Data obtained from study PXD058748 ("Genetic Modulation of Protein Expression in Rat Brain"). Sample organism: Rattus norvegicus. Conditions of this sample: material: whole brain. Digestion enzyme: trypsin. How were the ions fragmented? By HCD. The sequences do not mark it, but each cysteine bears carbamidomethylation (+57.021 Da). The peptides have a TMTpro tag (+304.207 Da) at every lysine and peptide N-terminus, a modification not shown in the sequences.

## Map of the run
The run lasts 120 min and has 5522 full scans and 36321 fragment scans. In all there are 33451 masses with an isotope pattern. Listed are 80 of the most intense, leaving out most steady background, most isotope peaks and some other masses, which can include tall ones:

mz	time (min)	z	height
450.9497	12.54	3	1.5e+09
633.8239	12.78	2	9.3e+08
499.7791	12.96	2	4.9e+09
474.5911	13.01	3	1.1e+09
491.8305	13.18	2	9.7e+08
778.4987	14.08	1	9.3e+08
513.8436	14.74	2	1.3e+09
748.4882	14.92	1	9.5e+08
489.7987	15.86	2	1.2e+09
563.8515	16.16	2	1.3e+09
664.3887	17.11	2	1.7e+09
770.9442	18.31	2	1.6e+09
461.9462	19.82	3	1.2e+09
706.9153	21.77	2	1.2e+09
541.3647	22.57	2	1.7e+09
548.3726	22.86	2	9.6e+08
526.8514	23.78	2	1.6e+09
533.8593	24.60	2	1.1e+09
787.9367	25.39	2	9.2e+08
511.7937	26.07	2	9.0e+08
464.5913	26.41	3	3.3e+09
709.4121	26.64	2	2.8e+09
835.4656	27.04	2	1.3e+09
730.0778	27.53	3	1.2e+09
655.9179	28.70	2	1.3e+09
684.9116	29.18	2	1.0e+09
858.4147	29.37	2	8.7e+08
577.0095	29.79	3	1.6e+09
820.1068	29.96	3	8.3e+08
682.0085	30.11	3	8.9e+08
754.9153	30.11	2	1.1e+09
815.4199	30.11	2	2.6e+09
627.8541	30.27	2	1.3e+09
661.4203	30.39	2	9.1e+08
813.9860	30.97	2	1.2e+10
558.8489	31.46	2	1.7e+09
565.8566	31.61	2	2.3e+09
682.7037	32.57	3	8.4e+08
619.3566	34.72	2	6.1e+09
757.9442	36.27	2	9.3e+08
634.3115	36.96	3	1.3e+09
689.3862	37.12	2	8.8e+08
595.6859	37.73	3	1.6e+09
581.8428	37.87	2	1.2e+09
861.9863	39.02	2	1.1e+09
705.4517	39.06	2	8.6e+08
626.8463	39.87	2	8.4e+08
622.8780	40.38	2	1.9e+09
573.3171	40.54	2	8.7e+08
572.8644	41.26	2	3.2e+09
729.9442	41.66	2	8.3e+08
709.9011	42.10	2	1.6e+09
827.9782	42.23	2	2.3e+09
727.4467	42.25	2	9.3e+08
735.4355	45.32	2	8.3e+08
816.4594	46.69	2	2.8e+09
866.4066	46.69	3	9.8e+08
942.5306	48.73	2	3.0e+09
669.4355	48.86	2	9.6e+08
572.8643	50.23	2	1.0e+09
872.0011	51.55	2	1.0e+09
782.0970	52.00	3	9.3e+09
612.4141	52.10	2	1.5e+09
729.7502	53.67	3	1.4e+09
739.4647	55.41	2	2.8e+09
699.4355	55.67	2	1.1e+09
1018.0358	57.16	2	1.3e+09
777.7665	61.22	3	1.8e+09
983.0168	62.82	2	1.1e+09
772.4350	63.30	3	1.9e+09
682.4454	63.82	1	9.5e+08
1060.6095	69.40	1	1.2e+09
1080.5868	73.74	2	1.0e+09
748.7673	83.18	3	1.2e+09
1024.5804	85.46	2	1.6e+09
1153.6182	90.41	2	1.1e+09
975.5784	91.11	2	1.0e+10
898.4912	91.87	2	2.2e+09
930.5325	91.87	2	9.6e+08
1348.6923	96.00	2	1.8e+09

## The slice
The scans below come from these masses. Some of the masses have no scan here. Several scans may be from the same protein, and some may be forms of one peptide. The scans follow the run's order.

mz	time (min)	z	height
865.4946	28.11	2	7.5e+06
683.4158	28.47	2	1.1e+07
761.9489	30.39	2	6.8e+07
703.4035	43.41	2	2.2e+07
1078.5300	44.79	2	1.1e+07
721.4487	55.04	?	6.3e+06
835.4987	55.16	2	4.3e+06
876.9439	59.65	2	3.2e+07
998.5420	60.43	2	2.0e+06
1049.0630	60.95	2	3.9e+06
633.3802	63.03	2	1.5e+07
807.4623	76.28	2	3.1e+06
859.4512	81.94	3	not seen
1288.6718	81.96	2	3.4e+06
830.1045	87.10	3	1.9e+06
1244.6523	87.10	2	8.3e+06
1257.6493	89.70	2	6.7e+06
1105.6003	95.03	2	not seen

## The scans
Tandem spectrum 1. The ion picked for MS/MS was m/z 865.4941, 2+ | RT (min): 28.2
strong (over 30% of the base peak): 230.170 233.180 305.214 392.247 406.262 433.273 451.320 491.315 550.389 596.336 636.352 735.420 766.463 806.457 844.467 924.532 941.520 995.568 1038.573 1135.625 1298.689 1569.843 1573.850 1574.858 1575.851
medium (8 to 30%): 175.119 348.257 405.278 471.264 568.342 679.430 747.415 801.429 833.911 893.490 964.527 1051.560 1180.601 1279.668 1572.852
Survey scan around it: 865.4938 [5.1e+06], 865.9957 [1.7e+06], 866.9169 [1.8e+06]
First choice: TTEVASASEVK [firm, 99%]
Explained peaks: 305.21 [tag ion]; 406.26 [b(1)]; 451.32 [y(1)]; 550.39 [y(2)]; 636.35 [b(3)]; 679.43 [y(3)]; 735.42 [b(4)]; 766.46 [y(4)]; 806.46 [b(5)]; 893.49 [b(6)]; 924.53 [y(6)]; 964.53 [b(7)]; 995.57 [y(7)]; 1051.56 [b(8)]; 1180.60 [b(9)]; 1279.67 [b(10)]

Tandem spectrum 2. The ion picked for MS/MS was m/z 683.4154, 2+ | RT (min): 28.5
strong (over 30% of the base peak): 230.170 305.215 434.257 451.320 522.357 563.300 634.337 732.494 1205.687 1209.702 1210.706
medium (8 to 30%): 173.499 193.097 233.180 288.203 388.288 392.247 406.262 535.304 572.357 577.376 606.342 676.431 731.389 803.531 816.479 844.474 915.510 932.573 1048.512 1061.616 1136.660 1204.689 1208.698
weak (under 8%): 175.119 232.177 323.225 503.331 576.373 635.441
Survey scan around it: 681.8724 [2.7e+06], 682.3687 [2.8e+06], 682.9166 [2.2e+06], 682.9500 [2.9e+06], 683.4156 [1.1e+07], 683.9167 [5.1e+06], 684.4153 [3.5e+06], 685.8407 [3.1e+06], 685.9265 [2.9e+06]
First choice: EEAPLAK [firm, 99%]
Explained peaks: 305.22 [tag ion]; 406.26 [a(1)]; 434.26 [b(1)]; 451.32 [y(1)]; 522.36 [y(2)]; 535.30 [a(2)]; 563.30 [b(2)]; 606.34 [a(3)]; 634.34 [b(3)]; 635.44 [y(3)]; 731.39 [b(4)]; 732.49 [y(4)]; 803.53 [y(5)]; 816.48 [a(5)]; 844.47 [b(5)]; 915.51 [b(6)]; 932.57 [y(6)]

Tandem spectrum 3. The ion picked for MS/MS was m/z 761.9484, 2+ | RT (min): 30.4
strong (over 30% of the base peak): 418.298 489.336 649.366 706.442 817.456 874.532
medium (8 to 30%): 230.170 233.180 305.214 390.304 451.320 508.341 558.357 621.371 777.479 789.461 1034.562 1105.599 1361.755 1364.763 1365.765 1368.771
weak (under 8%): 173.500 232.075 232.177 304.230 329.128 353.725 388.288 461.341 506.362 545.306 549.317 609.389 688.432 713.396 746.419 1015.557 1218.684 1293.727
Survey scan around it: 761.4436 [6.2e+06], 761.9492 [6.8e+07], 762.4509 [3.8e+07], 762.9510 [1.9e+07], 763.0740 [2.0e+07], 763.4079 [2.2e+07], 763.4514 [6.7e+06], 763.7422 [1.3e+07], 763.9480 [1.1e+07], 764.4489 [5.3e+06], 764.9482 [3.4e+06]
First choice: LACPAPTGK [firm, 99%]
Explained peaks: 232.08 [internal AC]; 305.21 [tag ion]; 329.13 [internal ACP]; 353.73 [y(4)^2+]; 390.30 [a(1)]; 418.30 [b(1)]; 451.32 [y(1)]; 461.34 [a(2)]; 489.34 [b(2)]; 508.34 [y(2)]; 609.39 [y(3)]; 621.37 [a(3)]; 649.37 [b(3)]; 688.43 [y(4)-18]; 706.44 [y(4)]; 746.42 [b(4)]; 777.48 [y(5)]; 789.46 [a(5)]; 817.46 [b(5)]; 874.53 [y(6)]; 1015.56 [b(7)]; 1034.56 [y(7)]; 1105.60 [y(8)]

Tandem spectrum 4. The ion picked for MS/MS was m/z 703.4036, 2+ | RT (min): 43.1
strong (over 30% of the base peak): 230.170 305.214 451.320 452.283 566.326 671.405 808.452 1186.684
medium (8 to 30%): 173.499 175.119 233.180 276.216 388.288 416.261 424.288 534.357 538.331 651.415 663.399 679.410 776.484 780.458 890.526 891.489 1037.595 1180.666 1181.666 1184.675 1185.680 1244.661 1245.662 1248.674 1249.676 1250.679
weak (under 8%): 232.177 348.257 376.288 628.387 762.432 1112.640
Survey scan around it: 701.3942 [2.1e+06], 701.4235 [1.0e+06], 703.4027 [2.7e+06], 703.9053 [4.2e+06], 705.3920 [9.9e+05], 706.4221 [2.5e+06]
First choice: TNLEIDQLR [fair, 70%]; SFSTPMK [speculative, 5%]; another sequence or form [speculative, 25%]
Another sequence also explains some of the peaks.
Explained peaks for the leading candidate: 175.12 [y(1)]; 305.21 [tag ion]; 416.26 [y(3)]; 762.43 [b(4)]

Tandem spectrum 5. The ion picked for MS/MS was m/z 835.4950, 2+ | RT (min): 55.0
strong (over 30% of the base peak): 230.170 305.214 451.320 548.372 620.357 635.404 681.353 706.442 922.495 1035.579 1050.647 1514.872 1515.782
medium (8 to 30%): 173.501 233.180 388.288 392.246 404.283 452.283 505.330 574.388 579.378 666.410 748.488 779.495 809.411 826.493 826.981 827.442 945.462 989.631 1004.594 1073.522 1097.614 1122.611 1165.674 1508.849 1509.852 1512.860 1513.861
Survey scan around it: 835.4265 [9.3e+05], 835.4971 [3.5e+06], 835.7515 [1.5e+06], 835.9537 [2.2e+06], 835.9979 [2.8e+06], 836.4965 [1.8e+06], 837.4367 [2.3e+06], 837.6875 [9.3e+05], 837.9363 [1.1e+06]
First choice: FNDQLISPK [firm, 99%]
Explained peaks: 305.21 [tag ion]; 451.32 [y(1)]; 452.28 [b(1)]; 548.37 [y(2)]; 635.40 [y(3)]; 681.35 [b(3)]; 748.49 [y(4)]; 809.41 [b(4)]; 826.49 [prec-18^2+]; 826.98 [prec-17^2+]; 922.50 [b(5)]; 989.63 [y(6)]; 1035.58 [b(6)]; 1122.61 [b(7)]

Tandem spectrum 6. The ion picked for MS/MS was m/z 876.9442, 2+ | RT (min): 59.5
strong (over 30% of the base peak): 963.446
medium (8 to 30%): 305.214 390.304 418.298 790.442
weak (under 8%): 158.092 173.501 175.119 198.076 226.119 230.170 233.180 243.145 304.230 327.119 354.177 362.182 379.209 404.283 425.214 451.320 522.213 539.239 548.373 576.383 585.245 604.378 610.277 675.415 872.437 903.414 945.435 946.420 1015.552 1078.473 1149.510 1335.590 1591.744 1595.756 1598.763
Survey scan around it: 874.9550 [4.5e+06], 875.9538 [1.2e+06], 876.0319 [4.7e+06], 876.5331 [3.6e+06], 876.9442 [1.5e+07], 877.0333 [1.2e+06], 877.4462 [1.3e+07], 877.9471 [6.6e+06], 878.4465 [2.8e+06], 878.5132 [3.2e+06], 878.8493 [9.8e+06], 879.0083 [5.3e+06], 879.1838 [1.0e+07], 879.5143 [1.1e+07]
First choice: LWADPGAQACFGR [firm, 99%]
Explained peaks: 158.09 [y(1)-17]; 175.12 [y(1)]; 226.12 [internal PGA]; 305.21 [tag ion]; 354.18 [internal PGAQ]; 362.18 [y(3)-17]; 379.21 [y(3)]; 390.30 [a(1)]; 418.30 [b(1)]; 425.21 [internal PGAQA]; 522.21 [y(4)-17]; 539.24 [y(4)]; 576.38 [a(2)]; 585.25 [internal PGAQAC]; 604.38 [b(2)]; 610.28 [y(5)]; 675.42 [b(3)]; 790.44 [b(4)]; 946.42 [y(9)-17]; 963.45 [y(9)]; 1015.55 [b(7)]; 1078.47 [y(10)]; 1149.51 [y(11)]; 1335.59 [y(12)]

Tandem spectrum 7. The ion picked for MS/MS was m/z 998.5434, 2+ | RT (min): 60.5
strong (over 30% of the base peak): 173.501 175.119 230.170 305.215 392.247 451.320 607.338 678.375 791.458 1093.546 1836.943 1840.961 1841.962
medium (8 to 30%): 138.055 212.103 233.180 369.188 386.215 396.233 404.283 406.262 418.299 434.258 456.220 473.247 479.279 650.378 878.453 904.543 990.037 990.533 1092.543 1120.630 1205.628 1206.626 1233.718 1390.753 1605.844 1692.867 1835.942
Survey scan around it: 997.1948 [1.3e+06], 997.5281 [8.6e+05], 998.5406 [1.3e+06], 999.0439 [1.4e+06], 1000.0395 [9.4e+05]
First choice: SSQALLSQLYQSPNR [firm, 99%]
Explained peaks: 175.12 [y(1)]; 305.22 [tag ion]; 369.19 [y(3)-17]; 386.22 [y(3)]; 392.25 [b(1)]; 456.22 [y(4)-17]; 473.25 [y(4)]; 479.28 [b(2)]; 607.34 [b(3)]; 650.38 [a(4)]; 678.38 [b(4)]; 791.46 [b(5)]; 904.54 [b(6)]; 990.04 [prec-17^2+]; 990.53 [prec-17^2+ isotope]; 1092.54 [y(9)]; 1205.63 [y(10)]; 1206.63 [y(10) isotope]

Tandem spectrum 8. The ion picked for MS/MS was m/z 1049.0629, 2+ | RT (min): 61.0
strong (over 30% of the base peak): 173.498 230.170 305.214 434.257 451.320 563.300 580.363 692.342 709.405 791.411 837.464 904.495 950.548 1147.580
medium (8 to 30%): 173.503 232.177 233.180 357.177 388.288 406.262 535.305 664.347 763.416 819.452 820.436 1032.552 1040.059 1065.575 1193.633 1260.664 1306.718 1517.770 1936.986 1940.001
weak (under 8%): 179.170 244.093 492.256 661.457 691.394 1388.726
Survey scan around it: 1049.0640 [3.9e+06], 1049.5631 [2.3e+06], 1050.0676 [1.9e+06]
First choice: EEEVIQDIQEEK [firm, 99%]
Explained peaks: 244.09 [internal QD]; 305.21 [tag ion]; 357.18 [internal IQD]; 406.26 [a(1)]; 434.26 [b(1)]; 451.32 [y(1)]; 535.31 [a(2)]; 563.30 [b(2)]; 580.36 [y(2)]; 664.35 [a(3)]; 691.39 [y(3)-18]; 692.34 [b(3)]; 709.41 [y(3)]; 763.42 [a(4)]; 791.41 [b(4)]; 819.45 [y(4)-18]; 820.44 [y(4)-17]; 837.46 [y(4)]; 904.50 [b(5)]; 950.55 [y(5)]; 1032.55 [b(6)]; 1040.06 [prec-18^2+]; 1065.58 [y(6)]; 1147.58 [b(7)]; 1193.63 [y(7)]; 1260.66 [b(8)]; 1306.72 [y(8)]; 1388.73 [b(9)]; 1517.77 [b(10)]

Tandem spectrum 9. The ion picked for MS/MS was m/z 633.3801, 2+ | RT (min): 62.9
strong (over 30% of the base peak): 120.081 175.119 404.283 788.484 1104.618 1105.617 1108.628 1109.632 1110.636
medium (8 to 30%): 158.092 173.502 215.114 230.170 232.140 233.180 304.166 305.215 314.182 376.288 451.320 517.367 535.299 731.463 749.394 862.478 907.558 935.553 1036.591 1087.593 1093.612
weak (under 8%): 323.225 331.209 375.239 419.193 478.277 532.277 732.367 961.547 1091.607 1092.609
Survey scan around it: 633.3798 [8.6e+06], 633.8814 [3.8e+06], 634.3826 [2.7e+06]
First choice: VLDVGFVGR [firm, 99%]
Explained peaks: 120.08 [imm. F]; 158.09 [y(1)-17]; 175.12 [y(1)]; 215.11 [y(2)-17]; 232.14 [y(2)]; 304.17 [internal VGF]; 305.22 [tag ion]; 314.18 [y(3)-17]; 331.21 [y(3)]; 376.29 [a(1)]; 404.28 [b(1)]; 419.19 [internal DVGF]; 478.28 [y(4)]; 517.37 [b(2)]; 535.30 [y(5)]; 731.46 [b(4)]; 732.37 [y(7)-17]; 749.39 [y(7)]; 788.48 [b(5)]; 862.48 [y(8)]; 907.56 [a(6)]; 935.55 [b(6)]

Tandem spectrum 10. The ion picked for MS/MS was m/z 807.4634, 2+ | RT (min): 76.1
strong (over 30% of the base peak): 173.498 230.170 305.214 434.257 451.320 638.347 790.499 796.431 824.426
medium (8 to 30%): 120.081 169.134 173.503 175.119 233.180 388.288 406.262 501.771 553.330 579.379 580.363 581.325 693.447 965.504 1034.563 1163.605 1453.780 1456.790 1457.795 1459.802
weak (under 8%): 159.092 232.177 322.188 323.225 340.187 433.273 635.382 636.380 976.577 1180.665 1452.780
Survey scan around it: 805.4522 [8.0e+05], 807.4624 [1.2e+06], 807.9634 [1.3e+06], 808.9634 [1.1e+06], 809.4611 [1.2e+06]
First choice: EFGWPLEK [firm, 99%]
Explained peaks: 120.08 [imm. F]; 159.09 [imm. W]; 305.21 [tag ion]; 340.19 [internal PLE]; 406.26 [a(1)]; 434.26 [b(1)]; 451.32 [y(1)]; 553.33 [a(2)]; 580.36 [y(2)]; 581.33 [b(2)]; 638.35 [b(3)]; 693.45 [y(3)]; 790.50 [y(4)]; 796.43 [a(4)]; 824.43 [b(4)]; 976.58 [y(5)]; 1034.56 [b(6)]; 1163.61 [b(7)]; 1180.67 [y(7)]

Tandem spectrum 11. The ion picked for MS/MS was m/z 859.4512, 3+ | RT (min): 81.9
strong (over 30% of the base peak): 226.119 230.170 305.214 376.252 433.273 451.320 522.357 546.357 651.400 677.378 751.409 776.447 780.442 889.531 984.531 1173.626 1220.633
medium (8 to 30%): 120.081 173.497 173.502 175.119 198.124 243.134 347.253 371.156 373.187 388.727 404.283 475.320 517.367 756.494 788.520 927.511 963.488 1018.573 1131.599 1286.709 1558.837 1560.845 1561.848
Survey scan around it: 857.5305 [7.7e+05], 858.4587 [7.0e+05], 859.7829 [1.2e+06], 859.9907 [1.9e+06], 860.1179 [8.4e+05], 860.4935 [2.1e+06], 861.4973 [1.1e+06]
First choice: AVSDVLESDPQFGFEEAK [firm, 99%]
Explained peaks: 120.08 [imm. F]; 198.12 [internal PQ-28]; 226.12 [internal PQ]; 243.13 [internal LE]; 305.21 [tag ion]; 373.19 [internal PQF]; 376.25 [b(1)]; 451.32 [y(1)]; 475.32 [b(2)]; 522.36 [y(2)]; 651.40 [y(3)]; 677.38 [b(4)]; 776.45 [b(5)]; 780.44 [y(4)]; 889.53 [b(6)]; 927.51 [y(5)]; 984.53 [y(6)]; 1018.57 [b(7)]; 1131.60 [y(7)]; 1220.63 [b(9)]
Looks chimeric with: QLPLPDSITGFAR (2+), giving 175.12 [y(1)]; 546.36 [b(2)]; 751.41 [y(7)]; 756.49 [b(4)]; 963.49 [y(9)]; 1173.63 [y(11)]; 1286.71 [y(12)]

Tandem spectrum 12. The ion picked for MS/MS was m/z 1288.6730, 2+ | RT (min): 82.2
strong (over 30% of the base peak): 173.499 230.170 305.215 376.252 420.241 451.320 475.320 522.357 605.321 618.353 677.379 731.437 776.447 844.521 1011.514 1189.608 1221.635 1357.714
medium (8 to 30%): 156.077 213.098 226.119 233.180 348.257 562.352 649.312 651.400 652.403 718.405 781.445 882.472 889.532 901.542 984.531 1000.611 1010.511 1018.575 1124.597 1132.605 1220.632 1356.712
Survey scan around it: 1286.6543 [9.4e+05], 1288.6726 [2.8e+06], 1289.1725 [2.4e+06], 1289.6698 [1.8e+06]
The same neutral mass as scan 11, at another charge and at about the same time. Recurring here: scan 11's b(5), b(6), b(7), b(9), y(1), y(2), y(3) and y(6).
First choice: AVSDVLESDPQFGFEEAK [firm, 99%]
Explained peaks: 226.12 [internal PQ]; 305.22 [tag ion]; 348.26 [a(1)]; 376.25 [b(1)]; 451.32 [y(1)]; 475.32 [b(2)]; 522.36 [y(2)]; 562.35 [b(3)]; 651.40 [y(3)]; 677.38 [b(4)]; 776.45 [b(5)]; 889.53 [b(6)]; 984.53 [y(6)]; 1018.58 [b(7)]; 1220.63 [b(9)]; 1221.64 [b(9) isotope]; 1356.71 [y(9)]

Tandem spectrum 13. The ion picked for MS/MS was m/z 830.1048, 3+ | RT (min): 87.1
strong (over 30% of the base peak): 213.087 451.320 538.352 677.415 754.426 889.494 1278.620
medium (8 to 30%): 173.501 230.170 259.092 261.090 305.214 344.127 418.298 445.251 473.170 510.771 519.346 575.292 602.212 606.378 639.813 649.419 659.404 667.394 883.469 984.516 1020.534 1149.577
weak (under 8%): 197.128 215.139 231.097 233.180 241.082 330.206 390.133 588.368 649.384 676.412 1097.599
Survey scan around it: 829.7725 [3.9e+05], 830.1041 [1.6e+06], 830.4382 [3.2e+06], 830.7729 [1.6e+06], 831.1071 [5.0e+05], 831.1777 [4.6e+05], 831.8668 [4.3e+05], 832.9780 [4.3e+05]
First choice: ITSAPDMEEILTESESK [firm, 99%]
Explained peaks: 197.13 [internal LT-18]; 213.09 [internal PD]; 215.14 [internal LT]; 231.10 [internal TE]; 241.08 [internal EE-18]; 259.09 [internal EE]; 261.09 [internal ME]; 305.21 [tag ion]; 344.13 [internal PDM]; 390.13 [internal MEE]; 418.30 [b(1)]; 451.32 [y(1)]; 473.17 [internal PDME]; 519.35 [b(2)]; 538.35 [y(2)]; 588.37 [b(3)-18]; 602.21 [internal PDMEE]; 606.38 [b(3)]; 649.38 [y(3)-18]; 649.42 [a(4)]; 659.40 [b(4)-18]; 667.39 [y(3)]; 677.42 [b(4)]; 754.43 [y(4)]; 883.47 [y(5)]; 889.49 [b(6)]; 984.52 [y(6)]; 1020.53 [b(7)]; 1097.60 [y(7)]; 1149.58 [b(8)]; 1278.62 [b(9)]

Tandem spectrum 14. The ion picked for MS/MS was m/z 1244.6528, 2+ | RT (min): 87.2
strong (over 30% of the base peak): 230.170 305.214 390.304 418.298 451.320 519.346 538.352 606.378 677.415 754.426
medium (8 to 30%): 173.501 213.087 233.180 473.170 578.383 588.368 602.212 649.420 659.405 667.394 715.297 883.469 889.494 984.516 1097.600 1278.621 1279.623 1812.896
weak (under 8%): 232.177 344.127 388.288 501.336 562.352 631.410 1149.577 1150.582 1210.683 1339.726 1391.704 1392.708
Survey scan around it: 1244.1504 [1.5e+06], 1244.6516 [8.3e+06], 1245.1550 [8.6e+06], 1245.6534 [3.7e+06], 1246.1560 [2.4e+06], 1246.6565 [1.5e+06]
The same neutral mass as scan 13, in a different charge state and at about the same time. Recurring here: scan 13's b(9), y(1), y(2), y(3), y(4), y(5), y(6) and y(7).
First choice: ITSAPDMEEILTESESK [firm, 99%]
Explained peaks: 213.09 [internal PD]; 305.21 [tag ion]; 344.13 [internal PDM]; 390.30 [a(1)]; 418.30 [b(1)]; 451.32 [y(1)]; 473.17 [internal PDME]; 501.34 [b(2)-18]; 519.35 [b(2)]; 538.35 [y(2)]; 578.38 [a(3)]; 588.37 [b(3)-18]; 602.21 [internal PDMEE]; 606.38 [b(3)]; 649.42 [a(4)]; 659.41 [b(4)-18]; 667.39 [y(3)]; 677.42 [b(4)]; 715.30 [internal PDMEEI]; 754.43 [y(4)]; 883.47 [y(5)]; 889.49 [b(6)]; 984.52 [y(6)]; 1097.60 [y(7)]; 1149.58 [b(8)]; 1150.58 [b(8) isotope]; 1210.68 [y(8)]; 1278.62 [b(9)]; 1279.62 [b(9) isotope]; 1339.73 [y(9)]; 1391.70 [b(10)]; 1392.71 [b(10) isotope]

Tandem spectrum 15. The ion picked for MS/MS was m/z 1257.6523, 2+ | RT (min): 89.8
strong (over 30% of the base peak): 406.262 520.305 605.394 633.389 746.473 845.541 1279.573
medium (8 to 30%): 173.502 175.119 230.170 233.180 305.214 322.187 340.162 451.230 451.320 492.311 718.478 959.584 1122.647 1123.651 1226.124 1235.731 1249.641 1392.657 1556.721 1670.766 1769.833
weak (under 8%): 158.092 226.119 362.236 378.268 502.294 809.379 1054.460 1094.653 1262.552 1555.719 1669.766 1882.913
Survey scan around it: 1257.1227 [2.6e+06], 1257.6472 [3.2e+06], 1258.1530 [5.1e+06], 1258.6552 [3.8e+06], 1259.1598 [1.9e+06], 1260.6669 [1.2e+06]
First choice: TNLIVNYLPQNMTQEEFR [firm, 99%]
Explained peaks: 158.09 [y(1)-17]; 175.12 [y(1)]; 226.12 [internal PQ]; 305.21 [tag ion]; 322.19 [y(2)]; 340.16 [internal PQN]; 378.27 [a(1)]; 406.26 [b(1)]; 451.23 [y(3)]; 492.31 [a(2)]; 502.29 [b(2)-18]; 520.31 [b(2)]; 605.39 [a(3)]; 633.39 [b(3)]; 718.48 [a(4)]; 746.47 [b(4)]; 809.38 [y(6)]; 845.54 [b(5)]; 959.58 [b(6)]; 1054.46 [y(8)]; 1094.65 [a(7)]; 1122.65 [b(7)]; 1123.65 [b(7) isotope]; 1235.73 [b(8)]; 1262.55 [y(10)-17]; 1279.57 [y(10)]; 1392.66 [y(11)]; 1555.72 [y(12)]; 1669.77 [y(13)]; 1670.77 [y(13) isotope]

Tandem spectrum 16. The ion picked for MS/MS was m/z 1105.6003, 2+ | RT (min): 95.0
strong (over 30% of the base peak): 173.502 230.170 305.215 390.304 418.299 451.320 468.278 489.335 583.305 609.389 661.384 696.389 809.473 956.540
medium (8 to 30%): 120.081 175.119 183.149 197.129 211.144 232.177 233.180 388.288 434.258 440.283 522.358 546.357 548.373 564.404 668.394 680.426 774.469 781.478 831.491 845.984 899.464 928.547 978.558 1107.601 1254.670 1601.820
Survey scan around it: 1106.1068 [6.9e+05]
First choice: LAGDLGFEFFEASAK [firm, 99%]
Explained peaks: 120.08 [imm. F]; 305.22 [tag ion]; 390.30 [a(1)]; 418.30 [b(1)]; 451.32 [y(1)]; 489.34 [b(2)]; 522.36 [y(2)]; 546.36 [b(3)]; 609.39 [y(3)]; 661.38 [b(4)]; 680.43 [y(4)]; 774.47 [b(5)]; 809.47 [y(5)]; 831.49 [b(6)]; 956.54 [y(6)]; 978.56 [b(7)]; 1107.60 [b(8)]; 1254.67 [b(9)]; 1601.82 [b(12)]

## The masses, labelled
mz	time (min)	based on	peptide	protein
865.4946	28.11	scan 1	TTEVASASEVK	Epb41l2
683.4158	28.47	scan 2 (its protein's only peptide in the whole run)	EEAPLAK	Mtmr3 (rests on one peptide)
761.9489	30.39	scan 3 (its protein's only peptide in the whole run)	LACPAPTGK	Prrt3 (rests on one peptide)
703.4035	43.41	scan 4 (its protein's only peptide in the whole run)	TNLEIDQLR (uncertain)	Pibf1, if the peptide is right (rests on one peptide)
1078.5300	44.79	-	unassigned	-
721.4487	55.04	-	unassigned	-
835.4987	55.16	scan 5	FNDQLISPK	Gmeb1
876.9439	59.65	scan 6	LWADPGAQACFGR	Gnaz
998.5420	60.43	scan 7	SSQALLSQLYQSPNR	Elavl4
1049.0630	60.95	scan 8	EEEVIQDIQEEK	Epb41l2
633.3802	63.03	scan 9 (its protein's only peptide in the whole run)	VLDVGFVGR	Timm29 (rests on one peptide)
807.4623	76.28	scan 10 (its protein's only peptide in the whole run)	EFGWPLEK	Ssh1 (rests on one peptide)
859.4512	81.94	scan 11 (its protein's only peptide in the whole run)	AVSDVLESDPQFGFEEAK	Pank4 (rests on one peptide)
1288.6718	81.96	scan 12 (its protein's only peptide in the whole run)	AVSDVLESDPQFGFEEAK	Pank4 (rests on one peptide)
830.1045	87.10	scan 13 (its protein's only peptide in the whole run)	ITSAPDMEEILTESESK	Tsnax (rests on one peptide)
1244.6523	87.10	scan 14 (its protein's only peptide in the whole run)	ITSAPDMEEILTESESK	Tsnax (rests on one peptide)
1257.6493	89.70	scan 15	TNLIVNYLPQNMTQEEFR	Elavl4
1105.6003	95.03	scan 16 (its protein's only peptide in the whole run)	LAGDLGFEFFEASAK	Rab3d (rests on one peptide)

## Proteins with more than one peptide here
- Scans 1 and 8: 2 peptides of Erythrocyte membrane protein band 4.1-like 2 (Epb41l2, A0A0G2K162). These scans cover residues 2-12 and 168-179 of its 1048 residues.
- Scans 7 and 15: 2 peptides of ELAV-like protein 4 (Elavl4, O09032). These scans cover residues 51-68 and 222-236 of its 385 residues.